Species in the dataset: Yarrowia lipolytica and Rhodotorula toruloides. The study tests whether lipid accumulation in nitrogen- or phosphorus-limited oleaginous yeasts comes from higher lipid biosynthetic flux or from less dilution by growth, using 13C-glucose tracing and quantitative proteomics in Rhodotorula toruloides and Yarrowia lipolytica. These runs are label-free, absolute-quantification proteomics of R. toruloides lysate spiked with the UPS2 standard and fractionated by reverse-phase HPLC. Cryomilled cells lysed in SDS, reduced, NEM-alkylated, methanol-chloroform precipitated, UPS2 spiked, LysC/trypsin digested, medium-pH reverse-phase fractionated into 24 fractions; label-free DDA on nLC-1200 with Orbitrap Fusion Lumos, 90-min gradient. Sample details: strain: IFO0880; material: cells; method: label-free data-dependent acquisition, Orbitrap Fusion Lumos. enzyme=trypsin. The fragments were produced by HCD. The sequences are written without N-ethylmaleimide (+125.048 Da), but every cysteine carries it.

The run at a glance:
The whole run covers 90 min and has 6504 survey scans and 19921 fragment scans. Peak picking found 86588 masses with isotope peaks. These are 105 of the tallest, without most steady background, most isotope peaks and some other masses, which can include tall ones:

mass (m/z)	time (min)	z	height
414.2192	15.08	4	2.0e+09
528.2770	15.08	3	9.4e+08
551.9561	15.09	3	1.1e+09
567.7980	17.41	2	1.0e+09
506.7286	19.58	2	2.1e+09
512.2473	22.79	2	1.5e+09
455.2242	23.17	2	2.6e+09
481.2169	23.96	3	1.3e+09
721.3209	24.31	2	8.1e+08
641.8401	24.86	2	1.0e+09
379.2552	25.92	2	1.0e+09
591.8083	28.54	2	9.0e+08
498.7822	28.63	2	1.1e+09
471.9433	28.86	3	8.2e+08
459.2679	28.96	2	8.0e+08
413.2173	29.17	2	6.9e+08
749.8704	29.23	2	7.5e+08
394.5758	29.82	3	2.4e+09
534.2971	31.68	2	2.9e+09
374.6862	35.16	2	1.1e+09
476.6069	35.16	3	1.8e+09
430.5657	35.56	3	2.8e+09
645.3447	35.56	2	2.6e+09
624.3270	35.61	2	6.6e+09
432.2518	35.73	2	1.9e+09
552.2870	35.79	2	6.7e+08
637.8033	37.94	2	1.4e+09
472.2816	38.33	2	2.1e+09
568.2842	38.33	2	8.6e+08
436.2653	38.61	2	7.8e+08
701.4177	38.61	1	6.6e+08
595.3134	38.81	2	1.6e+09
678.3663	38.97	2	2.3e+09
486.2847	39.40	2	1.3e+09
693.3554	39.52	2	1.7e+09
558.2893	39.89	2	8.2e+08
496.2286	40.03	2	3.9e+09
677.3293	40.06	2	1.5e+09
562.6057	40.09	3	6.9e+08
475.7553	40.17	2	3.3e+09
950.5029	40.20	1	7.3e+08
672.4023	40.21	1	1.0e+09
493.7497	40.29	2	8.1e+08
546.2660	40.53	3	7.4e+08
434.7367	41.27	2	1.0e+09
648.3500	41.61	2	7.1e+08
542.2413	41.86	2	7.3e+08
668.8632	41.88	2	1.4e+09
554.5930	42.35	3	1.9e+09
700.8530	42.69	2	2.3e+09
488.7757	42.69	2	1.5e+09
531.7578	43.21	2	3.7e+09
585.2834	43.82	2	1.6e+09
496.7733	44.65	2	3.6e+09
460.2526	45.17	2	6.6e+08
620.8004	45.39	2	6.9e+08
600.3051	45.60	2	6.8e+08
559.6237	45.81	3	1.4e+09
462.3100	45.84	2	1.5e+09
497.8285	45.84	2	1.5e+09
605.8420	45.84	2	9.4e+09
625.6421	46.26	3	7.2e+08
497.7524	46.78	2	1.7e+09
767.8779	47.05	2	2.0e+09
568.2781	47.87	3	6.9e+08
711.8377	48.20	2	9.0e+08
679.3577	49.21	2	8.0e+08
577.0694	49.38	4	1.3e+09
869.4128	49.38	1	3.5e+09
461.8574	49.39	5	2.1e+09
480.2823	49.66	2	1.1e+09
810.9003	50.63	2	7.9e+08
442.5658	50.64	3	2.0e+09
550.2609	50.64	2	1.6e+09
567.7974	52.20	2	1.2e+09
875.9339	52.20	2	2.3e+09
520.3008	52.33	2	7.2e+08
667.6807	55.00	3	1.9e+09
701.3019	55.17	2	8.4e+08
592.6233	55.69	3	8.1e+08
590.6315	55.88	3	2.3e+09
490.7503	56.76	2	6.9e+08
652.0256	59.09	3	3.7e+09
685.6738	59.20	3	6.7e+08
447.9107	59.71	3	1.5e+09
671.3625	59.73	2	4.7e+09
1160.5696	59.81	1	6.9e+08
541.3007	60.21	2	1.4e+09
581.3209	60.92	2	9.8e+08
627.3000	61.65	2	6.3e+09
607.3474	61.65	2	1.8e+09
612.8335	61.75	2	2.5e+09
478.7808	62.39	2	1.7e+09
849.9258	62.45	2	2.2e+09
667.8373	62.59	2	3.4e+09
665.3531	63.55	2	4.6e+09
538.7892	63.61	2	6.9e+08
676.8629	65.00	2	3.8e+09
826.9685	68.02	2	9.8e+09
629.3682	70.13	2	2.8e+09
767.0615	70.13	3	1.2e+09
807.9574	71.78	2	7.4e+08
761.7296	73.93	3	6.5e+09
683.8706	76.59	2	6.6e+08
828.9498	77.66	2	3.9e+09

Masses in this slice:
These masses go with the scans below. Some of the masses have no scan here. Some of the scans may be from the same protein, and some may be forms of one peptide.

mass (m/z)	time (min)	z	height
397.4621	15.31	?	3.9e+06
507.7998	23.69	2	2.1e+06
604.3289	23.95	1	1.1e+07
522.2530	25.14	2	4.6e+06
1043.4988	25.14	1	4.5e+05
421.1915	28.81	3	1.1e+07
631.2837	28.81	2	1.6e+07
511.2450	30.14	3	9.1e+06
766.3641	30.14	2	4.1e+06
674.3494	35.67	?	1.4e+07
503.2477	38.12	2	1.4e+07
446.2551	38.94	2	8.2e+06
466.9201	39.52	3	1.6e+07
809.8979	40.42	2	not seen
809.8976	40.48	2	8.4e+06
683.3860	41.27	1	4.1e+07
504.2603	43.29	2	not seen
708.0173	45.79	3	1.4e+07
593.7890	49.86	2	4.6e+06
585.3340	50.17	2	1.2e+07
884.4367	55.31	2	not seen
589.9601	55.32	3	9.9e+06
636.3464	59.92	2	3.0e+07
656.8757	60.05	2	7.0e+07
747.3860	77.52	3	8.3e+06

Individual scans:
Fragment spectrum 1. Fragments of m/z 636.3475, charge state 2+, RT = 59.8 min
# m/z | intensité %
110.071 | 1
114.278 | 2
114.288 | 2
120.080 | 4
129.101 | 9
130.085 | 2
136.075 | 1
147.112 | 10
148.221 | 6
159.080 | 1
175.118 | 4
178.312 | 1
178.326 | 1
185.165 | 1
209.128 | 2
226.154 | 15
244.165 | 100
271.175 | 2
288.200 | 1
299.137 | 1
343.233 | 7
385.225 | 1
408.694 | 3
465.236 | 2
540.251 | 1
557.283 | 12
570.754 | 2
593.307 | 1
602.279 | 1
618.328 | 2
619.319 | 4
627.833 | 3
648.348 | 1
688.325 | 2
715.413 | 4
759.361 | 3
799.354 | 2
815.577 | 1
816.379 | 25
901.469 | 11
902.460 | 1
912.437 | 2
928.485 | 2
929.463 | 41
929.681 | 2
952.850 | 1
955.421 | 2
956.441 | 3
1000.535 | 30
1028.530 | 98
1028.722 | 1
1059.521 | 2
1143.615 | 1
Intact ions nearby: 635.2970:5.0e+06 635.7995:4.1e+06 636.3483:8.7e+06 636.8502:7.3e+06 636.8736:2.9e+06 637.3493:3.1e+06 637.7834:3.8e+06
Assigned peaks: 129.10: y1-H2O, 130.09: y1-NH3, 147.11: y1, 226.15: y2-H2O, 244.17: y2, 343.23: y3, 408.69: b7++, 465.24: b8++, 540.25: b4-NH3, 557.28: b4, 627.83: parent-NH3++, 688.33: b5, 715.41: y7, 759.36: b6, 799.35: b7-NH3, 816.38: b7, 901.47: a8, 912.44: b8-NH3, 929.46: b8, 1000.54: a9, 1028.53: b9
Call: RVWDMAGIVPK
How sure: very strong
Protein: DNA topoisomerase 2 (FGENESH: predicted gene_6.11, A0A0K3CE66)

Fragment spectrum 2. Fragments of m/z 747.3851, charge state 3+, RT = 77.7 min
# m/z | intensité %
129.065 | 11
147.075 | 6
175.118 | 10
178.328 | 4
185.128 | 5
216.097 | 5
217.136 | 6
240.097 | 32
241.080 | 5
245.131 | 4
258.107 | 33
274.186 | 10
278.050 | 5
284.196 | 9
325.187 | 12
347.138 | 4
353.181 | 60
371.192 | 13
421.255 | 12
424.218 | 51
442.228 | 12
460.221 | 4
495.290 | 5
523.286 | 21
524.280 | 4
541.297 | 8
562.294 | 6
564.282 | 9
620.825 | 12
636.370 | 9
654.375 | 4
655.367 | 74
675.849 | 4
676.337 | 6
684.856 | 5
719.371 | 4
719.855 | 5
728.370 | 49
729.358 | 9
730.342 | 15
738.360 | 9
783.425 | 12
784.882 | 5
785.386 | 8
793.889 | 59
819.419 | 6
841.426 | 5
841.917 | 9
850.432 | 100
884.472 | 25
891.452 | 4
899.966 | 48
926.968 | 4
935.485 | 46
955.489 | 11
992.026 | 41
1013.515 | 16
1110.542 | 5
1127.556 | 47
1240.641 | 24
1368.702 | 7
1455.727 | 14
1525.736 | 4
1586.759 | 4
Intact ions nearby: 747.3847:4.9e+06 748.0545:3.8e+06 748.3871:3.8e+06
Assigned peaks: 175.12: y1, 185.13: int(LA), 216.10: int(SQ), 217.14: int(LM-CO), 240.10: b2-H2O, 241.08: b2-NH3, 245.13: int(LM), 258.11: b2, 274.19: y2, 284.20: int(LAV), 347.14: int(MSQ), 353.18: b3-H2O, 371.19: b3, 421.26: y3, 424.22: b4-H2O, 442.23: b4, 460.22: int(LMSQ), 523.29: b5-H2O, 541.30: b5, 564.28: y9++, 620.83: y10++, 636.37: b6-H2O, 654.38: b6, 655.37: y5, 675.85: y11-H2O++, 676.34: y11-NH3++, 684.86: y11++, 719.37: y12-H2O++, 719.86: y12-NH3++, 728.37: y12++, 783.43: y6, 784.88: y13-H2O++, 785.39: y13-H2O++ isotope, 793.89: y13++, 841.43: y14-H2O++, 841.92: y14-NH3++, 850.43: y14++, 884.47: y7, 891.45: y15-NH3++, 899.97: y15++, 926.97: y16-NH3++, 935.49: y16++, 992.03: y17++, 1013.52: y8, 1127.56: y9, 1240.64: y10, 1368.70: y11, 1455.73: y12, 1586.76: y13
Call: EQLAVLMSQLNETQPHFVR
How sure: very strong
Protein: P-loop containing nucleoside triphosphate hydrolase protein (AAT19DRAFT_11721, A0A2S9ZWE1)

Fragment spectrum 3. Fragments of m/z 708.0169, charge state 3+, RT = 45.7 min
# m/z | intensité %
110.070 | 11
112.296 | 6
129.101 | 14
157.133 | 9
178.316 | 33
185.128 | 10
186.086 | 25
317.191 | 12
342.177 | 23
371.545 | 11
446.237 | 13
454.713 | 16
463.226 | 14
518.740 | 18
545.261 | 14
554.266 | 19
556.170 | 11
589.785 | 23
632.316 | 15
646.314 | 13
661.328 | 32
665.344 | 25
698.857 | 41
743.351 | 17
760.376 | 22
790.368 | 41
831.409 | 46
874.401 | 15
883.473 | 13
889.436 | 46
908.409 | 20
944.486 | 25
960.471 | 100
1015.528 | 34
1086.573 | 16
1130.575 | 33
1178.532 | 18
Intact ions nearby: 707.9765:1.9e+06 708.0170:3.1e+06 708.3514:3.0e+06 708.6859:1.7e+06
Assigned peaks: 110.07: Imm-H, 129.10: y1-H2O, 157.13: int(LA-CO), 185.13: int(LA), 446.24: y4, 454.71: b8++, 518.74: b9++, 545.26: b10-H2O++, 554.27: b10++, 589.79: b11++, 632.32: y5, 646.31: b12++, 665.34: b6, 743.35: y6-NH3, 760.38: y6, 831.41: y7, 908.41: b8, 944.49: y8, 1015.53: y9, 1086.57: y10, 1178.53: b11
Call: SQHQLAQDQAALAQWNANK
How sure: very strong
Protein: P-loop containing nucleoside triphosphate hydrolase protein (AAT19DRAFT_11721, A0A2S9ZWE1)
Probable second peptide in the scan: ANVGIAVEGATDAAR (2+), giving 186.09: b2, 317.19: y3, 342.18: b4, 661.33: y7, 790.37: y8, 889.44: y9, 960.47: y10, 1130.58: y12

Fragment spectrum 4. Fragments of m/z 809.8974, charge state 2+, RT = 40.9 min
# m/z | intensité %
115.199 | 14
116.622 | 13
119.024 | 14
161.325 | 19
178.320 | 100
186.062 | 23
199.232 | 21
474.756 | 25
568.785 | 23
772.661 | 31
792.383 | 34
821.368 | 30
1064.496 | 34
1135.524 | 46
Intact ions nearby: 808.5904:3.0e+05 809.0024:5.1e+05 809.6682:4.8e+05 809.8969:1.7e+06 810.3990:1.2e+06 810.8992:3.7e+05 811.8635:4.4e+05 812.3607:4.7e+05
Assigned peaks: 821.37: y7, 1064.50: y10, 1135.52: y11
Call: LIEQASGVDESVESR
How sure: very weak
Other contenders: IIEQASGVDESVESR, very weak
The I/L forms fit the peaks equally well.
Protein: Proteophosphoglycan ppg4 (FGENESH: predicted gene_1.732, A0A0K3CCI4), if the peptide is right

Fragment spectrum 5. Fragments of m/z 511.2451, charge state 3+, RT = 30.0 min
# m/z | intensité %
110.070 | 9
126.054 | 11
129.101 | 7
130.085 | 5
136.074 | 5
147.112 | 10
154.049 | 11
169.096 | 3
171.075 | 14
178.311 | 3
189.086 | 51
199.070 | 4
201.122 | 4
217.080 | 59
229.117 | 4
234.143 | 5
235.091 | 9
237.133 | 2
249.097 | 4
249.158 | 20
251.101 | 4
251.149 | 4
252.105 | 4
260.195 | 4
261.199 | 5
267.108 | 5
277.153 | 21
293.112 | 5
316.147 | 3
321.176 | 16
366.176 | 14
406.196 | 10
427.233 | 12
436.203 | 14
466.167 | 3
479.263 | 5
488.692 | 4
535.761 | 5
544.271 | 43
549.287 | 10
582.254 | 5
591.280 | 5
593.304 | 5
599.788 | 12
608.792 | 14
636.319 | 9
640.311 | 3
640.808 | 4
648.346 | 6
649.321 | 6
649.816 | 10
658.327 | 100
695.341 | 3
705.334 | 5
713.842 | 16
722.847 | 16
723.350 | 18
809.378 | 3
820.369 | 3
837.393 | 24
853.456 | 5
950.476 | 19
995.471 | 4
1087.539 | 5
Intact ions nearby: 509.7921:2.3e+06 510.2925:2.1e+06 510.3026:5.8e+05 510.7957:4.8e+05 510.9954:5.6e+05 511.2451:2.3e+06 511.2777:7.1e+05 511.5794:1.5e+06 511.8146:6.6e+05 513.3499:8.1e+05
Assigned peaks: 110.07: Imm-H, 129.10: y1-H2O, 130.09: y1-NH3, 147.11: y1, 189.09: a2, 199.07: b2-H2O, 201.12: int(SL), 217.08: b2, 229.12: int(EV), 234.14: y2, 249.10: int(EH-H2O), 251.15: int(HL), 267.11: int(EH), 316.15: b3, 321.18: y3, 366.18: int(VEH), 406.20: y11+++, 436.20: y4, 479.26: int(VEHL), 535.76: y10-NH3++, 544.27: y10++, 549.29: y5, 582.25: b5, 599.79: y11-H2O++, 608.79: y11++, 636.32: y6, 649.32: y12-H2O++, 649.82: y12-NH3++, 658.33: y12++, 705.33: y7-H2O, 713.84: y13-H2O++, 722.85: y13++, 723.35: y7, 809.38: b7, 820.37: y8-NH3, 837.39: y8, 950.48: y9, 1087.54: y10
Call: SEVEHLNSSLDSSK
How sure: very strong
Protein: P-loop containing nucleoside triphosphate hydrolase protein (AAT19DRAFT_11721, A0A2S9ZWE1)

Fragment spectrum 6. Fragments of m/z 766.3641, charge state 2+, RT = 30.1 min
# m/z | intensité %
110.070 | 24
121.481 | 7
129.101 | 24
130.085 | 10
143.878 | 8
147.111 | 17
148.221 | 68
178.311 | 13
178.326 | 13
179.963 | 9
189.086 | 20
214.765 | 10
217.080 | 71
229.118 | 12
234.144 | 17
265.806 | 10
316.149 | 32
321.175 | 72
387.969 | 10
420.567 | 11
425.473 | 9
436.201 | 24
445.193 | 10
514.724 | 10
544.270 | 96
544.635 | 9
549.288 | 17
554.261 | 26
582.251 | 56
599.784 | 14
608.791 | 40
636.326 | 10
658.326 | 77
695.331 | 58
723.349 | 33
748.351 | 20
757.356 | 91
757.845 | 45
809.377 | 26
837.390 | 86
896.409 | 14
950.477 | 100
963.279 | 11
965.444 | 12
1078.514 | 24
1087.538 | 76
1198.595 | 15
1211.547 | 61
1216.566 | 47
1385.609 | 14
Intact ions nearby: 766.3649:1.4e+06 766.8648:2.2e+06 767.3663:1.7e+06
The same neutral mass as scan 5, in a different charge state and at about the same time. Shared peaks include scan 5's y5, y7, y8, y9, y10, y10++, y11++ and y12++.
Assigned peaks: 110.07: Imm-H, 129.10: y1-H2O, 130.09: y1-NH3, 147.11: y1, 189.09: a2, 217.08: b2, 229.12: int(EV), 234.14: y2, 316.15: b3, 321.18: y3, 436.20: y4, 445.19: b4, 544.27: y10++, 549.29: y5, 582.25: b5, 599.78: y11-H2O++, 608.79: y11++, 658.33: y12++, 695.33: b6, 723.35: y7, 757.36: parent-H2O++, 757.85: parent-NH3++, 809.38: b7, 837.39: y8, 896.41: b8, 950.48: y9, 1078.51: b10-H2O, 1087.54: y10, 1211.55: b11, 1216.57: y11, 1385.61: b13
Call: SEVEHLNSSLDSSK
How sure: very strong
Protein: P-loop containing nucleoside triphosphate hydrolase protein (AAT19DRAFT_11721, A0A2S9ZWE1)

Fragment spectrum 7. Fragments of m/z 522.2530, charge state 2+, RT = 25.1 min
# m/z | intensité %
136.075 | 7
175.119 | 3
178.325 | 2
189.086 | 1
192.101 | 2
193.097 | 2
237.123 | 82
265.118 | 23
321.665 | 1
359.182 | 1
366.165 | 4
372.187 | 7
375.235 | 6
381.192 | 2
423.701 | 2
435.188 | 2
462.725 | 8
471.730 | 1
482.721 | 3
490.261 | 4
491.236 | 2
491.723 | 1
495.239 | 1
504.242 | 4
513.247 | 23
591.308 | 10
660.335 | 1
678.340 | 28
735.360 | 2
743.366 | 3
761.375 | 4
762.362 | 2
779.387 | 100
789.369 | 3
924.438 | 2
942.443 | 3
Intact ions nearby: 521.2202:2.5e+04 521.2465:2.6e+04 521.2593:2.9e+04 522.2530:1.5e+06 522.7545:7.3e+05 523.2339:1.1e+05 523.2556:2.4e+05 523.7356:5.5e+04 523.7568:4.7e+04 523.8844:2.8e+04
Assigned peaks: 136.08: Imm-Y, 175.12: y1, 189.09: int(TS), 237.12: a2, 265.12: b2, 366.17: b3, 375.24: y3, 381.19: y7-H2O++, 435.19: b4-H2O, 462.73: y8-H2O++, 471.73: y8++, 490.26: y4, 513.25: parent-H2O++, 591.31: y5, 660.34: y6-H2O, 678.34: y6, 761.38: y7-H2O, 762.36: y7-NH3, 779.39: y7, 924.44: y8-H2O, 942.44: y8
Call: TYTSTDSLR
How sure: very strong
Protein: DNA topoisomerase 2 (FGENESH: predicted gene_6.11, A0A0K3CE66)

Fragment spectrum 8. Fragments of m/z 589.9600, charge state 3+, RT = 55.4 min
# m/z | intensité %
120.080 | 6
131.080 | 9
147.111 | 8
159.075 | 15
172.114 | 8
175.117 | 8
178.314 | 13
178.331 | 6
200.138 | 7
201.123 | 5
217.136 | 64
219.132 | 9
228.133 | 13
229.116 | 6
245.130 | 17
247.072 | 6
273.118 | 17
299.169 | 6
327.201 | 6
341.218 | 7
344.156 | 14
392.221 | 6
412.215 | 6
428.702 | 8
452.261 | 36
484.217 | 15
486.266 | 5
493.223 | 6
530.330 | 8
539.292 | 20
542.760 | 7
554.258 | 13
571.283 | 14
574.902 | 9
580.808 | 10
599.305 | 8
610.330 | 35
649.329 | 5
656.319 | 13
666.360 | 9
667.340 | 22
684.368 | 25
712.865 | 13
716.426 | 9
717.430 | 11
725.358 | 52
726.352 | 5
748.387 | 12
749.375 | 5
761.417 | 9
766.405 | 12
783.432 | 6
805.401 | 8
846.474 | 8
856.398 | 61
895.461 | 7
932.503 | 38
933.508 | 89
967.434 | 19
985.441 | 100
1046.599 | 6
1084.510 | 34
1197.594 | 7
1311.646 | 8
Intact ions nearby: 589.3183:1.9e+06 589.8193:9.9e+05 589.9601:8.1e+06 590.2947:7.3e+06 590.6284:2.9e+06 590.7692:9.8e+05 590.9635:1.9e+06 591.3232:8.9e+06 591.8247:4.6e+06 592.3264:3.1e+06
Assigned peaks: 131.08: a2, 147.11: y1, 159.08: b2, 200.14: y2-H2O, 201.12: y2-NH3, 228.13: int(LN), 229.12: int(VE), 247.07: int(MD), 273.12: b3, 299.17: int(NAL), 327.20: int(NLV), 341.22: int(LNL), 344.16: b4, 428.70: y8++, 452.26: y4, 484.22: y9-H2O++, 493.22: y9++, 539.29: y5, 542.76: y10++, 554.26: b6-NH3, 571.28: b6, 599.31: y11++, 610.33: y6, 656.32: y12++, 666.36: b7-H2O, 667.34: b7-NH3, 684.37: b7, 712.87: y13++, 725.36: y7, 748.39: y14++, 766.41: b8-NH3, 783.43: b8, 805.40: y15++, 856.40: y8, 895.46: b9-NH3, 967.43: y9-H2O, 985.44: y9, 1084.51: y10, 1197.59: y11, 1311.65: y12
Call: TGNALNLVEMDASPHAK
How sure: very strong
Protein: Proteophosphoglycan ppg4 (FGENESH: predicted gene_1.732, A0A0K3CCI4)

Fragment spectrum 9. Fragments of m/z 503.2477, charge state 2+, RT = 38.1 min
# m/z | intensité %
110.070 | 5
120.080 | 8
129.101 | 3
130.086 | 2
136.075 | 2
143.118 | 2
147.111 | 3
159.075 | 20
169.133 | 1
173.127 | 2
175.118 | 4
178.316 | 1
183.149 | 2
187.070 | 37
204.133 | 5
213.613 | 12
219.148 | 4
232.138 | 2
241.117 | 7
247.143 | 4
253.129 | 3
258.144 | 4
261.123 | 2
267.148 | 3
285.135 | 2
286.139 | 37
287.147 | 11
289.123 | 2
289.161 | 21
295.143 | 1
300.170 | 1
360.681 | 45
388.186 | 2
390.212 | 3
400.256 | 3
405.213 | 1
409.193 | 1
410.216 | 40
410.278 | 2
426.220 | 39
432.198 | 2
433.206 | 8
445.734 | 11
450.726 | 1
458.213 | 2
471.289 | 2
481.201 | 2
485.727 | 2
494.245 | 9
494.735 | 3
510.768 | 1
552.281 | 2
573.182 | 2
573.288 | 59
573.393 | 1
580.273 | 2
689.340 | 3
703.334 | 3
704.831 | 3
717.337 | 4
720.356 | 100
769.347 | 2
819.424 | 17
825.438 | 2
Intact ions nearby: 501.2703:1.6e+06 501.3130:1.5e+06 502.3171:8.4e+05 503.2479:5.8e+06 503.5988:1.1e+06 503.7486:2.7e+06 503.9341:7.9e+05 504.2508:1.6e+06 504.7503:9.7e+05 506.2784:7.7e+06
Assigned peaks: 110.07: Imm-H, 120.08: Imm-F, 159.08: a2, 175.12: y1, 187.07: b2, 213.61: y4++, 219.15: int(VF-CO), 232.14: y2, 247.14: int(VF), 258.14: a3, 267.15: int(FF-CO), 285.14: int(FH), 286.14: b3, 287.15: y5++, 289.16: y3, 295.14: int(FF), 360.68: y6++, 405.21: a4, 409.19: y4-NH3, 410.22: y7++, 426.22: y4, 432.20: int(FFH), 433.21: b4, 445.73: y8++, 494.25: parent-H2O++, 494.74: parent-NH3++, 552.28: a5, 573.29: y5, 580.27: b5, 689.34: a6, 703.33: y6-NH3, 717.34: b6, 720.36: y6, 819.42: y7
Call: DAVFFHGGR
How sure: very strong
Protein: Histone-lysine N-methyltransferase, H3 lysine-4 specific (FGENESH: predicted gene_12.235, A0A0K3CKM4)

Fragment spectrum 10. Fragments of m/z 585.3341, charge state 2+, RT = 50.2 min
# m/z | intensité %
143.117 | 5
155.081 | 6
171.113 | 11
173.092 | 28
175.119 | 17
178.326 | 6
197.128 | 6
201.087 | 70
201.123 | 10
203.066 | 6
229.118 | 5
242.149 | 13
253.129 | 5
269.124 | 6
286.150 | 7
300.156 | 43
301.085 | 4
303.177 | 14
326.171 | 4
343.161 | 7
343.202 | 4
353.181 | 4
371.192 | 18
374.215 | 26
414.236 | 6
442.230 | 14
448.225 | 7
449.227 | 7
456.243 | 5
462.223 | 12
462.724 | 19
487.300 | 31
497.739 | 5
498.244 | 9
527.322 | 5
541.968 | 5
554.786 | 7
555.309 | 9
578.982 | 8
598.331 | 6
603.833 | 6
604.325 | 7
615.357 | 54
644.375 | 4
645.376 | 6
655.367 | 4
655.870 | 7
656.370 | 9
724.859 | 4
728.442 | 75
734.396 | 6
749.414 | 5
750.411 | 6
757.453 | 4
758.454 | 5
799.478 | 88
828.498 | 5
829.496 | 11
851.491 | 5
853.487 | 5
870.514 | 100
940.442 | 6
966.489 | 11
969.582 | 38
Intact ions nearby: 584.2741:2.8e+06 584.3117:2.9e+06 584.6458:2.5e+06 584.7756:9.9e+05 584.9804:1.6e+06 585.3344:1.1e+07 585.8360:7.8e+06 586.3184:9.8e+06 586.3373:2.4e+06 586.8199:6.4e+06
Assigned peaks: 143.12: int(VA-CO), 171.11: int(VA), 173.09: a2, 175.12: y1, 201.09: b2, 201.12: int(EV-CO), 229.12: int(EV), 242.15: int(LQ), 286.15: y2-NH3, 300.16: b3, 303.18: y2, 353.18: b4-H2O, 371.19: b4, 374.22: y3, 414.24: a5, 442.23: b5, 487.30: y4, 527.32: a6, 555.31: b6, 598.33: y5-NH3, 615.36: y5, 728.44: y6, 799.48: y7, 853.49: y8-NH3, 870.51: y8, 969.58: y9
Call: AEVAALQLAQR
How sure: very strong
Protein: P-loop containing nucleoside triphosphate hydrolase protein (AAT19DRAFT_11721, A0A2S9ZWE1)

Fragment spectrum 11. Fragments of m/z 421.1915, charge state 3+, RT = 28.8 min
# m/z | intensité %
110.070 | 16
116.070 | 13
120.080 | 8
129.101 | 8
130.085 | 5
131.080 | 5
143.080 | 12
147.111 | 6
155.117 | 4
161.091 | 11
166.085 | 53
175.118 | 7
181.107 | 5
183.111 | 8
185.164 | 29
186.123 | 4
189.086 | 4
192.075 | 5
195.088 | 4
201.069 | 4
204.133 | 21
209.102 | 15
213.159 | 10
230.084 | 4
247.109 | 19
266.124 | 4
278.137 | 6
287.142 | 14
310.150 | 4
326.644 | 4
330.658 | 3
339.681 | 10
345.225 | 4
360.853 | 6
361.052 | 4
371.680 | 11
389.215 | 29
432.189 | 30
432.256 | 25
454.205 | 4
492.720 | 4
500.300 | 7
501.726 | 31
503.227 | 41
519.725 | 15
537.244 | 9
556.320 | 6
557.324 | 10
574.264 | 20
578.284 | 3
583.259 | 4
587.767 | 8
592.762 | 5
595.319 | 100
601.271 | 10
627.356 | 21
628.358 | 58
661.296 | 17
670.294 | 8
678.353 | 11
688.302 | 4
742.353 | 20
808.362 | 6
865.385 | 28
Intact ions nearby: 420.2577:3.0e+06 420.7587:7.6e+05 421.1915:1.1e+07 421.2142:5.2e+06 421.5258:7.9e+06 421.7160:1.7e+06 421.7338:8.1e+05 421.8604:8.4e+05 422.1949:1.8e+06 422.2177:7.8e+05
Assigned peaks: 110.07: Imm-H, 120.08: Imm-F, 129.10: y1-H2O, 130.09: y1-NH3, 147.11: y1, 161.09: a2, 186.12: y2-H2O, 189.09: b2, 204.13: y2, 266.12: int(AHG), 310.15: int(TAH), 432.19: y3, 454.21: b5, 492.72: y9-H2O++, 501.73: y9++, 503.23: y4, 537.24: y10++, 574.26: y5, 583.26: b6-H2O, 587.77: y11++, 601.27: b6, 661.30: y6, 670.29: b7-H2O, 688.30: b7, 808.36: y7, 865.39: y8
Call: STAHGFSAACGK
How sure: very strong
Protein: BY PROTMAP: gi|472583872|gb|EMS21488.1| MFS phosphate transporter [Rhodosporidium toruloides NP11] gi|647403642|emb|CDR49731.1| RHTO0S31e00342g1_1 [Rhodosporidium toruloides] (FGENESH: predicted gene_16.54, A0A0K3CR36)
Probable second peptide in the scan: VM(+15.99)YSVAR (2+), giving 175.12: y1, 247.11: b2, 345.23: y3, 432.26: y4, 595.32: y5, 742.35: y6

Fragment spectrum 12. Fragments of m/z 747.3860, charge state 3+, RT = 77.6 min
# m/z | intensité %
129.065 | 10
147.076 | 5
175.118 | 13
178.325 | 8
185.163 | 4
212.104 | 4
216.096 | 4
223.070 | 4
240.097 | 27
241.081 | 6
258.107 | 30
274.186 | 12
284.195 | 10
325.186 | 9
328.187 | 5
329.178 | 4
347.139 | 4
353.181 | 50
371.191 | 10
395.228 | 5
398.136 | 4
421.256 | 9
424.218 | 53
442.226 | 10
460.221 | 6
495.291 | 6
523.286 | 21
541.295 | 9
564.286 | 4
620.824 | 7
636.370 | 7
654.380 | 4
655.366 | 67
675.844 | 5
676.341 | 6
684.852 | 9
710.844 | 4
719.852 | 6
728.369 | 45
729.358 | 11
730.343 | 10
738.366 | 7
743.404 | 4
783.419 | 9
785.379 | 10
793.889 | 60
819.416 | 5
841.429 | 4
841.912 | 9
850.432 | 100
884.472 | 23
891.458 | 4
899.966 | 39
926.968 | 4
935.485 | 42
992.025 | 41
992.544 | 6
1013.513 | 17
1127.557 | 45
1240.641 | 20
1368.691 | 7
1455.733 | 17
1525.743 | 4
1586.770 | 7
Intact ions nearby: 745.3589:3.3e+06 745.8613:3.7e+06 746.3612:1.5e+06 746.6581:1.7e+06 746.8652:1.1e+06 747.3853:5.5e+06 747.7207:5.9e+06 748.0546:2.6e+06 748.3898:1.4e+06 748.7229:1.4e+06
Same precursor as scan 2 and at about the same time. Recurring here: scan 2's y12, y12++, y13, y13++, y14++, y15++, y16++ and y17++.
Assigned peaks: 175.12: y1, 216.10: int(SQ), 240.10: b2-H2O, 241.08: b2-NH3, 258.11: b2, 274.19: y2, 284.20: int(LAV), 328.19: y5++, 329.18: int(SQL), 347.14: int(MSQ), 353.18: b3-H2O, 371.19: b3, 421.26: y3, 424.22: b4-H2O, 442.23: b4, 460.22: int(LMSQ), 523.29: b5-H2O, 541.30: b5, 564.29: y9++, 620.82: y10++, 636.37: b6-H2O, 654.38: b6, 655.37: y5, 675.84: y11-H2O++, 676.34: y11-NH3++, 684.85: y11++, 719.85: y12-NH3++, 728.37: y12++, 783.42: y6, 785.38: y13-NH3++, 793.89: y13++, 841.43: y14-H2O++, 841.91: y14-NH3++, 850.43: y14++, 884.47: y7, 891.46: y15-NH3++, 899.97: y15++, 926.97: y16-NH3++, 935.49: y16++, 992.03: y17++, 1013.51: y8, 1127.56: y9, 1240.64: y10, 1368.69: y11, 1455.73: y12, 1586.77: y13
Call: EQLAVLMSQLNETQPHFVR
How sure: very strong
Protein: P-loop containing nucleoside triphosphate hydrolase protein (AAT19DRAFT_11721, A0A2S9ZWE1)

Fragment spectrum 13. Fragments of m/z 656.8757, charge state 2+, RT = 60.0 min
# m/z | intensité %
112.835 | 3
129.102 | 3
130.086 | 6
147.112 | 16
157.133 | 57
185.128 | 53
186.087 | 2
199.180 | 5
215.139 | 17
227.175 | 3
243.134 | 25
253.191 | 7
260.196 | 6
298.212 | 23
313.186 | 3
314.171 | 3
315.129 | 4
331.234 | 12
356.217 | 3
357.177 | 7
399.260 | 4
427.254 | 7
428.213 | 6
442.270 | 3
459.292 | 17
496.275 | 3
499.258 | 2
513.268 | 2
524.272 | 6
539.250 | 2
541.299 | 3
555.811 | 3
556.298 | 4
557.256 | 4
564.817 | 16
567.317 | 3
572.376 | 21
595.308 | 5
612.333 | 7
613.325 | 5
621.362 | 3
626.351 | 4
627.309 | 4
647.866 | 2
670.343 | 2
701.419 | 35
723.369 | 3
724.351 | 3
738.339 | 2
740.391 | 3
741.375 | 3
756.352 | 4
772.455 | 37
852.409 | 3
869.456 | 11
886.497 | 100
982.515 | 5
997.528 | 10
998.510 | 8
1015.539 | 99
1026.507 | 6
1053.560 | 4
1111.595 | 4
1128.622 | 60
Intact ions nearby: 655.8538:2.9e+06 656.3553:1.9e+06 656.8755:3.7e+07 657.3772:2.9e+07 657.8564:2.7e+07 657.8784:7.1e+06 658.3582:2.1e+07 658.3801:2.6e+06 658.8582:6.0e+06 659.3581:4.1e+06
Assigned peaks: 129.10: y1-H2O, 130.09: y1-NH3, 147.11: y1, 157.13: a2, 185.13: b2, 186.09: int(NA), 199.18: int(LL-CO), 215.14: int(LE-CO), 227.18: int(LL), 243.13: int(LE), 260.20: y2, 298.21: b3, 313.19: int(IQA), 314.17: int(AEI), 315.13: int(ENA), 331.23: y3, 356.22: int(LLE), 357.18: int(LEN), 399.26: a4, 427.25: b4, 428.21: int(LENA), 442.27: y4-NH3, 459.29: y4, 524.27: b5-NH3, 541.30: b5, 555.81: y10-H2O++, 556.30: y10-NH3++, 564.82: y10++, 572.38: y5, 595.31: b6-NH3, 612.33: b6, 621.36: y11++, 647.87: parent-H2O++, 701.42: y6, 723.37: b7-H2O, 724.35: b7-NH3, 741.38: b7, 772.46: y7, 886.50: y8, 982.52: b9, 997.53: y9-H2O, 998.51: y9-NH3, 1015.54: y9, 1053.56: b10, 1111.60: y10-NH3, 1128.62: y10
Call: ALLENAEIQAIK
How sure: very strong
Protein: DNA topoisomerase 2 (FGENESH: predicted gene_6.11, A0A0K3CE66)

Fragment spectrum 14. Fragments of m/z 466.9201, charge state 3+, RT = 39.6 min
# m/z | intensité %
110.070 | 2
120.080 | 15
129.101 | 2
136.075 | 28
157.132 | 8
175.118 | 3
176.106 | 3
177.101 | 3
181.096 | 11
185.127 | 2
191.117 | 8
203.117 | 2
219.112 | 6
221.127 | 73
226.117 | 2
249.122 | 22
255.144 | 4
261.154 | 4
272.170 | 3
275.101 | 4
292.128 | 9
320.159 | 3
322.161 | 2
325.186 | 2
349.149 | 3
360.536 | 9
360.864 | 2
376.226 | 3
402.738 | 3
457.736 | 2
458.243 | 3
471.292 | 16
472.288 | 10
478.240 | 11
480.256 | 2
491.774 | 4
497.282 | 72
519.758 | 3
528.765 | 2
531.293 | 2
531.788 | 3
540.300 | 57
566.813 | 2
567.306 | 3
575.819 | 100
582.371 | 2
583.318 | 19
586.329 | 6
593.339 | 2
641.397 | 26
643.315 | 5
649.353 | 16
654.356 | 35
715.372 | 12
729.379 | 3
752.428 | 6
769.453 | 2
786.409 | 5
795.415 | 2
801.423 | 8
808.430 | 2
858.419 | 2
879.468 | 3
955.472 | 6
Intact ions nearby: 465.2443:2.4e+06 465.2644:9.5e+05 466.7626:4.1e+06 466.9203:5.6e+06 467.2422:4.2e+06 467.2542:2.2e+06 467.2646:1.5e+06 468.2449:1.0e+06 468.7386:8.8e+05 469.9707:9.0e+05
Assigned peaks: 120.08: Imm-F, 175.12: y1, 221.13: a2, 226.12: int(PQ), 249.12: b2, 255.14: y2-NH3, 272.17: y2, 320.16: b3, 360.54: y9+++, 480.26: y4-NH3, 491.77: y8++, 497.28: y4, 531.29: y9-H2O++, 531.79: y9-NH3++, 540.30: y9++, 566.81: y10-H2O++, 567.31: y10-NH3++, 575.82: y10++, 583.32: int(PTLRD), 649.35: y11++
Call: TFAPTLRDPQPR
How sure: very strong
Protein: P-loop containing nucleoside triphosphate hydrolase protein (AAT19DRAFT_11721, A0A2S9ZWE1)
Probable second peptide in the scan: FAENPLSR (2+), giving 219.11: b2, 472.29: y4, 586.33: y5, 715.37: y6, 786.41: y7

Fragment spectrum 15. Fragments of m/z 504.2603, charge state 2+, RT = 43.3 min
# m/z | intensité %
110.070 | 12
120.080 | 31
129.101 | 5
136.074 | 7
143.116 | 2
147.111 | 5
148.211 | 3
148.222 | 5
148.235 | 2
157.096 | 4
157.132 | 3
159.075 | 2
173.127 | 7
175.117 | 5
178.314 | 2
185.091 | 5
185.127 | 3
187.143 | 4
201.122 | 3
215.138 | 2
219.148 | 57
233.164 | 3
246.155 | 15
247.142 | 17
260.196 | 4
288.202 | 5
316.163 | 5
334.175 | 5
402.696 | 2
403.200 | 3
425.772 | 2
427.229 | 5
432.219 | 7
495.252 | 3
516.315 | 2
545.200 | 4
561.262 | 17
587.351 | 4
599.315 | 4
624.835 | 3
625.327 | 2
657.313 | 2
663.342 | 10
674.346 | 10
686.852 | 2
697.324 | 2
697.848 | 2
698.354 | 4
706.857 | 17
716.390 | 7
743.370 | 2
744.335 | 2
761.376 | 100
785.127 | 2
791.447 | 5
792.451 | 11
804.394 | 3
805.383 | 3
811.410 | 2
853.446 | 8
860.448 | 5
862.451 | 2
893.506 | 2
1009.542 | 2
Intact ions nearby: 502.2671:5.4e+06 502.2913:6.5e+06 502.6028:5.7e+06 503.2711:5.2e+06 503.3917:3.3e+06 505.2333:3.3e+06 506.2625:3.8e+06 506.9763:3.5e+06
Assigned peaks: 120.08: Imm-F, 173.13: int(SL-CO), 175.12: y1, 201.12: int(SL), 219.15: a2, 246.16: y2, 247.14: b2, 316.16: b3-H2O, 334.18: b3, 432.22: y4, 495.25: parent-H2O++, 561.26: y5, 657.31: y6-NH3, 674.35: y6, 743.37: y7-H2O, 761.38: y7, 860.45: y8
Call: FVSLEADAR
How sure: very strong
Protein: P-loop containing nucleoside triphosphate hydrolase protein (AAT19DRAFT_11721, A0A2S9ZWE1)

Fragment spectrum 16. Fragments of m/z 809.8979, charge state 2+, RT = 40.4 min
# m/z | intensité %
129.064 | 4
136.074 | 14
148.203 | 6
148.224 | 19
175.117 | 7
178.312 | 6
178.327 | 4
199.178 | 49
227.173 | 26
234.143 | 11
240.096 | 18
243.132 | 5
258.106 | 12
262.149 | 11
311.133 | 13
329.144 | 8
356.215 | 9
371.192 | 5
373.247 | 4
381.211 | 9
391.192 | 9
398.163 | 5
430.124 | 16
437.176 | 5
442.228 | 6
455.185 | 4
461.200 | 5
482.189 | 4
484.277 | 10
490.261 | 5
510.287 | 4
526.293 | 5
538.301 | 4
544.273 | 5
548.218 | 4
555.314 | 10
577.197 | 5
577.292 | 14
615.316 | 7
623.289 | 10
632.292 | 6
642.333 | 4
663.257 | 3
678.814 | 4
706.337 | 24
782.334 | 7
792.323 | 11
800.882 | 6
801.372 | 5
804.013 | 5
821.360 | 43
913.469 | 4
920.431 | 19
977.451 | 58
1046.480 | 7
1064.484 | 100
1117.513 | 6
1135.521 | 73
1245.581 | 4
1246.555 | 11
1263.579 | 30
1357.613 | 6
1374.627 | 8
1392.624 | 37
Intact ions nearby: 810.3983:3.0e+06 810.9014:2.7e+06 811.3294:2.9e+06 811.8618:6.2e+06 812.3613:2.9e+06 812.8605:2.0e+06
Assigned peaks: 175.12: y1, 199.18: a2, 227.17: b2, 240.10: int(EQ-H2O), 243.13: int(IE), 258.11: int(EQ), 262.15: y2, 311.13: int(EQA-H2O), 329.14: int(EQA), 356.22: b3, 371.19: int(IEQ), 391.19: y3, 442.23: int(IEQA), 484.28: b4, 490.26: y4, 555.31: b5, 577.29: y5, 623.29: y12-H2O++, 632.29: y12++, 706.34: y6, 800.88: parent-H2O++, 821.36: y7, 913.47: b9, 920.43: y8, 977.45: y9, 1046.48: y10-H2O, 1064.48: y10, 1117.51: y11-H2O, 1135.52: y11, 1245.58: y12-H2O, 1246.56: y12-NH3, 1263.58: y12, 1374.63: y13-H2O, 1392.62: y13
Call: LIEQASGVDESVESR
How sure: weak
Other contenders: IIEQASGVDESVESR, very weak
The I/L forms fit the peaks equally well.
Protein: Proteophosphoglycan ppg4 (FGENESH: predicted gene_1.732, A0A0K3CCI4)

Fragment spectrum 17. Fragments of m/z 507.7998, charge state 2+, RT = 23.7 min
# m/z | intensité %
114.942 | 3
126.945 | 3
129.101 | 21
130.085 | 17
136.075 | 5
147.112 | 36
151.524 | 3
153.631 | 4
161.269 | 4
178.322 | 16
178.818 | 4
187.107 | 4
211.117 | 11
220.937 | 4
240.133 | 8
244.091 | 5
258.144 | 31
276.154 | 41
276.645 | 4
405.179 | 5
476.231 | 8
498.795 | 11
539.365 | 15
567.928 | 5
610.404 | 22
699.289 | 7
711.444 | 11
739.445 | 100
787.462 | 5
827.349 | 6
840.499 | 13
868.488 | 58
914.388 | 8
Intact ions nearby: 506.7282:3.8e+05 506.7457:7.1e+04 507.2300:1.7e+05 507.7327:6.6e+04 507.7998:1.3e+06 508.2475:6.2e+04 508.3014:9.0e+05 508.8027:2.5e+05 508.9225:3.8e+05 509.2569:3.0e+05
Assigned peaks: 129.10: y1-H2O, 130.09: y1-NH3, 147.11: y1, 211.12: b2-NH3, 258.14: y2-H2O, 276.15: y2, 476.23: y4, 498.80: parent-H2O++, 539.37: b5, 610.40: b6, 739.45: b7, 787.46: y7, 868.49: b8
Call: ARLVVAEEK
How sure: strong
Protein: P-loop containing nucleoside triphosphate hydrolase protein (AAT19DRAFT_11721, A0A2S9ZWE1)

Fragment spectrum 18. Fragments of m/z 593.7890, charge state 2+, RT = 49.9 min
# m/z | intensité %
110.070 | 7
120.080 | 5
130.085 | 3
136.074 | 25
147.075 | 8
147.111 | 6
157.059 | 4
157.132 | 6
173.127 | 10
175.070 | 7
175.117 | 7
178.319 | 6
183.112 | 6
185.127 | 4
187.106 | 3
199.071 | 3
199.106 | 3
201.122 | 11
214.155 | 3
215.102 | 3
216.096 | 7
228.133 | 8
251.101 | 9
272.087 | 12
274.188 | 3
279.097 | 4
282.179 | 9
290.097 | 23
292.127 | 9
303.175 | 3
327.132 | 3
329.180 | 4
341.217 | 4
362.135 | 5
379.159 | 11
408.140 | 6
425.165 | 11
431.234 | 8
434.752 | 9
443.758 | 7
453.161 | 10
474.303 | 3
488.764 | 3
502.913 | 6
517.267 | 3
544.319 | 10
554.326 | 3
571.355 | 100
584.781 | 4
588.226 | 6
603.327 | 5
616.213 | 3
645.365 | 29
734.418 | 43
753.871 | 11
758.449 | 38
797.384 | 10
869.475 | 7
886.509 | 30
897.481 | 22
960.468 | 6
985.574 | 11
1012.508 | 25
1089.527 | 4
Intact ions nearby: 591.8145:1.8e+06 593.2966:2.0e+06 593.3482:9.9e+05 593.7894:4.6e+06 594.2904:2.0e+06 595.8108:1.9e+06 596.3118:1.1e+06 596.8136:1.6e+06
Assigned peaks: 136.07: Imm-Y, 147.08: a2, 157.06: b2-H2O, 173.13: int(LS-CO), 175.07: b2, 175.12: y1, 183.11: int(LS-H2O), 187.11: int(SV), 201.12: int(LS), 251.10: int(DY-CO), 272.09: b3-H2O, 274.19: y2, 279.10: int(DY), 290.10: b3, 327.13: int(YY), 425.17: a4, 453.16: b4, 474.30: y4, 554.33: y5-NH3, 571.36: y5, 584.78: parent-H2O++, 734.42: y6, 897.48: y7, 1012.51: y8
Call: SSDYYPLSVR
How sure: very strong
Protein: Uncharacterized protein (FGENESH: predicted gene_1.81, A0A0K3C6Y4)

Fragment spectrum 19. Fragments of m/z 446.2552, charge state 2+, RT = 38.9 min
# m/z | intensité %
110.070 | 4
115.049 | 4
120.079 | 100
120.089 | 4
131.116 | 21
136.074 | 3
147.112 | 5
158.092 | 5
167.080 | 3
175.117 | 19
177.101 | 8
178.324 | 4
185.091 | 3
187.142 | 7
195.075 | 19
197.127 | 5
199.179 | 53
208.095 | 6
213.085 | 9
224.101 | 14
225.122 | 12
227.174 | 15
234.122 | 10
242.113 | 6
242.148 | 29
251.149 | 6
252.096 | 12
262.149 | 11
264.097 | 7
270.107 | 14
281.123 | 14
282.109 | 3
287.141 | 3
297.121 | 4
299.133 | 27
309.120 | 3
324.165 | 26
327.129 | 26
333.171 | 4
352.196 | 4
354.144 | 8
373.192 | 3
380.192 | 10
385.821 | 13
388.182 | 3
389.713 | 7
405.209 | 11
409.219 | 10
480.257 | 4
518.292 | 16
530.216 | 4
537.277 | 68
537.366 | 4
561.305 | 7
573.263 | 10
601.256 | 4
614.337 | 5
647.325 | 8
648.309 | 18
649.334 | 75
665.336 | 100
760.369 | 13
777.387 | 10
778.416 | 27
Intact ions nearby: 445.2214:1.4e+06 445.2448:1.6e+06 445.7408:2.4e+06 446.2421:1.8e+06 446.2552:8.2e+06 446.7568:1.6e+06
Assigned peaks: 120.08: Imm-F, 158.09: y1-NH3, 175.12: y1, 199.18: a2, 227.17: b2, 242.15: int(LQ), 262.15: y2, 324.17: y6-H2O++, 333.17: y6++, 389.71: y7++, 409.22: y3, 480.26: y4, 537.28: y5, 647.33: y6-H2O, 648.31: y6-NH3, 665.34: y6, 778.42: y7
Call: ILQGAFSR
How sure: very strong
Protein: Proteophosphoglycan ppg4 (FGENESH: predicted gene_1.732, A0A0K3CCI4)

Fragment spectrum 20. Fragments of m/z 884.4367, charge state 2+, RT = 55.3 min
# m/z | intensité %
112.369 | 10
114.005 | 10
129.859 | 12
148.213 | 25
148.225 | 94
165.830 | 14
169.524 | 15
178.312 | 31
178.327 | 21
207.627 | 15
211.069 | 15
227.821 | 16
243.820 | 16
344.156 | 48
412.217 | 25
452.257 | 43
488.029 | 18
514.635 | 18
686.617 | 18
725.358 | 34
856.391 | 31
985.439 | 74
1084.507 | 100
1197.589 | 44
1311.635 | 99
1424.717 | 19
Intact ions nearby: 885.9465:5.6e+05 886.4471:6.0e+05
Same neutral mass as scan 8, in a different charge state and at about the same time. Shared peaks include scan 8's b4, y4, y7, y8, y9, y10, y11 and y12.
Assigned peaks: 344.16: b4, 452.26: y4, 725.36: y7, 856.39: y8, 985.44: y9, 1084.51: y10, 1197.59: y11, 1311.64: y12, 1424.72: y13
Call: TGNALNLVEMDASPHAK
How sure: very strong
Protein: Proteophosphoglycan ppg4 (FGENESH: predicted gene_1.732, A0A0K3CCI4)

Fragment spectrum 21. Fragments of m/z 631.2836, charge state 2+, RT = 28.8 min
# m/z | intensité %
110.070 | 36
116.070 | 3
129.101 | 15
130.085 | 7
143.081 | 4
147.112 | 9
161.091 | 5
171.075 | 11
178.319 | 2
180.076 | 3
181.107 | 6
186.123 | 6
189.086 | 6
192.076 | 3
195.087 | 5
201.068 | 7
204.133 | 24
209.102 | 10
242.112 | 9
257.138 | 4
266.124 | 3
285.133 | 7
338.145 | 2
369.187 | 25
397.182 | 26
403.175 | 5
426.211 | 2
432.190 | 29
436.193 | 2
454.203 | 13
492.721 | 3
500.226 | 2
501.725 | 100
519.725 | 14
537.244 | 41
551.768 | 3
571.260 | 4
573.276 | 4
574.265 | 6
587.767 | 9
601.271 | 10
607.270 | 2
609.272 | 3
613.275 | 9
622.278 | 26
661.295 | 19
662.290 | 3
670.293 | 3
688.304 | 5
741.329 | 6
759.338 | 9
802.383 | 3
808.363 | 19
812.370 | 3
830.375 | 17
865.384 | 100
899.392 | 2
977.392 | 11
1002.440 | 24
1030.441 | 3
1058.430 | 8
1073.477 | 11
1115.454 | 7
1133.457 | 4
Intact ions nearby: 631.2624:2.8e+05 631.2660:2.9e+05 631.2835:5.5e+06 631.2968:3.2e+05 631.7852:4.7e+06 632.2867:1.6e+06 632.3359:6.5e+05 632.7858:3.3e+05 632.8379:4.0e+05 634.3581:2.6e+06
Same neutral mass as scan 11, in a different charge state and at about the same time. Shared peaks include scan 11's y3, y5, y6, y7, y8, y9++, y10++ and y11++.
Assigned peaks: 110.07: Imm-H, 129.10: y1-H2O, 130.09: y1-NH3, 143.08: int(AA), 147.11: y1, 161.09: a2, 171.08: b2-H2O, 181.11: int(AH-CO), 186.12: y2-H2O, 189.09: b2, 195.09: int(HG), 204.13: y2, 209.10: int(AH), 242.11: b3-H2O, 266.12: int(AHG), 369.19: a4, 397.18: b4, 426.21: a5, 432.19: y3, 436.19: b5-H2O, 454.20: b5, 492.72: y9-H2O++, 501.73: y9++, 537.24: y10++, 573.28: a6, 574.27: y5, 587.77: y11++, 601.27: b6, 622.28: parent-H2O++, 661.30: y6, 670.29: b7-H2O, 688.30: b7, 741.33: b8-H2O, 759.34: b8, 802.38: a9, 808.36: y7, 812.37: b9-H2O, 830.38: b9, 865.38: y8, 1002.44: y9, 1030.44: a10, 1058.43: b10, 1073.48: y10, 1115.45: b11
Call: STAHGFSAACGK
How sure: very strong
Protein: BY PROTMAP: gi|472583872|gb|EMS21488.1| MFS phosphate transporter [Rhodosporidium toruloides NP11] gi|647403642|emb|CDR49731.1| RHTO0S31e00342g1_1 [Rhodosporidium toruloides] (FGENESH: predicted gene_16.54, A0A0K3CR36)

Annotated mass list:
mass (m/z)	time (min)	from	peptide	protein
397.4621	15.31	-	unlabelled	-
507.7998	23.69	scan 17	ARLVVAEEK	P-loop containing nucleoside triphosphate hydrolase protein (A0A2S9ZWE1)
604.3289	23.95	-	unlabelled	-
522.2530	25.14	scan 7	TYTSTDSLR	DNA topoisomerase 2 (A0A0K3CE66)
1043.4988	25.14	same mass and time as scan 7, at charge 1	TYTSTDSLR	DNA topoisomerase 2 (A0A0K3CE66)
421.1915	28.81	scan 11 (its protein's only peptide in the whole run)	STAHGFSAACGK	BY PROTMAP: gi|472583872|gb|EMS21488.1| MFS phosphate transporter [Rhodosporidium toruloides NP11] gi|647403642|emb|CDR49731.1| RHTO0S31e00342g1_1 [Rhodosporidium toruloides] (A0A0K3CR36) (rests on one peptide)
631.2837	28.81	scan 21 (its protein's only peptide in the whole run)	STAHGFSAACGK	BY PROTMAP: gi|472583872|gb|EMS21488.1| MFS phosphate transporter [Rhodosporidium toruloides NP11] gi|647403642|emb|CDR49731.1| RHTO0S31e00342g1_1 [Rhodosporidium toruloides] (A0A0K3CR36) (rests on one peptide)
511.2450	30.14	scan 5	SEVEHLNSSLDSSK	P-loop containing nucleoside triphosphate hydrolase protein (A0A2S9ZWE1)
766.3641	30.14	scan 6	SEVEHLNSSLDSSK	P-loop containing nucleoside triphosphate hydrolase protein (A0A2S9ZWE1)
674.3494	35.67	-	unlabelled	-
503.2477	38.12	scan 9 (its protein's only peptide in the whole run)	DAVFFHGGR	Histone-lysine N-methyltransferase, H3 lysine-4 specific (A0A0K3CKM4) (rests on one peptide)
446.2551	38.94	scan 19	ILQGAFSR	Proteophosphoglycan ppg4 (A0A0K3CCI4)
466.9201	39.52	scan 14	TFAPTLRDPQPR	P-loop containing nucleoside triphosphate hydrolase protein (A0A2S9ZWE1)
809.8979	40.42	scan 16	LIEQASGVDESVESR (I or L uncertain)	Proteophosphoglycan ppg4 (A0A0K3CCI4)
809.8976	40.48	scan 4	LIEQASGVDESVESR (only a guess)	Proteophosphoglycan ppg4 (A0A0K3CCI4), if the peptide is right
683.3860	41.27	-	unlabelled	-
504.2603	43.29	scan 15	FVSLEADAR	P-loop containing nucleoside triphosphate hydrolase protein (A0A2S9ZWE1)
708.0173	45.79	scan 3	SQHQLAQDQAALAQWNANK	P-loop containing nucleoside triphosphate hydrolase protein (A0A2S9ZWE1)
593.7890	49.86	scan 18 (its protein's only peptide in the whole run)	SSDYYPLSVR	Uncharacterized protein (A0A0K3C6Y4) (rests on one peptide)
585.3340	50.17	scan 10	AEVAALQLAQR	P-loop containing nucleoside triphosphate hydrolase protein (A0A2S9ZWE1)
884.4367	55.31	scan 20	TGNALNLVEMDASPHAK	Proteophosphoglycan ppg4 (A0A0K3CCI4)
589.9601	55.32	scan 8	TGNALNLVEMDASPHAK	Proteophosphoglycan ppg4 (A0A0K3CCI4)
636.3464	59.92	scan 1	RVWDMAGIVPK	DNA topoisomerase 2 (A0A0K3CE66)
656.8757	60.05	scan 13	ALLENAEIQAIK	DNA topoisomerase 2 (A0A0K3CE66)
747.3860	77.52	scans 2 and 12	EQLAVLMSQLNETQPHFVR	P-loop containing nucleoside triphosphate hydrolase protein (A0A2S9ZWE1)

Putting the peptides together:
- Scans 1, 7 and 13: 3 peptides of DNA topoisomerase 2 (FGENESH: predicted gene_6.11, A0A0K3CE66). These scans cover residues 351-361, 646-657 and 667-675 of its 1591 residues.
- Scans 2, 3, 5, 6, 10, 12, 14, 15 and 17: 7 peptides of P-loop containing nucleoside triphosphate hydrolase protein (AAT19DRAFT_11721, A0A2S9ZWE1). These scans cover residues 11-29, 683-701, 1079-1087, 1091-1101, 1383-1391, 1512-1525 and 1560-1571 of its 1638 residues.
- Scans 8, 16, 19 and 20: 3 peptides of Proteophosphoglycan ppg4 (FGENESH: predicted gene_1.732, A0A0K3CCI4). These scans cover residues 282-289, 327-343 and 1381-1395 of its 1587 residues. Scan 4 may belong here too.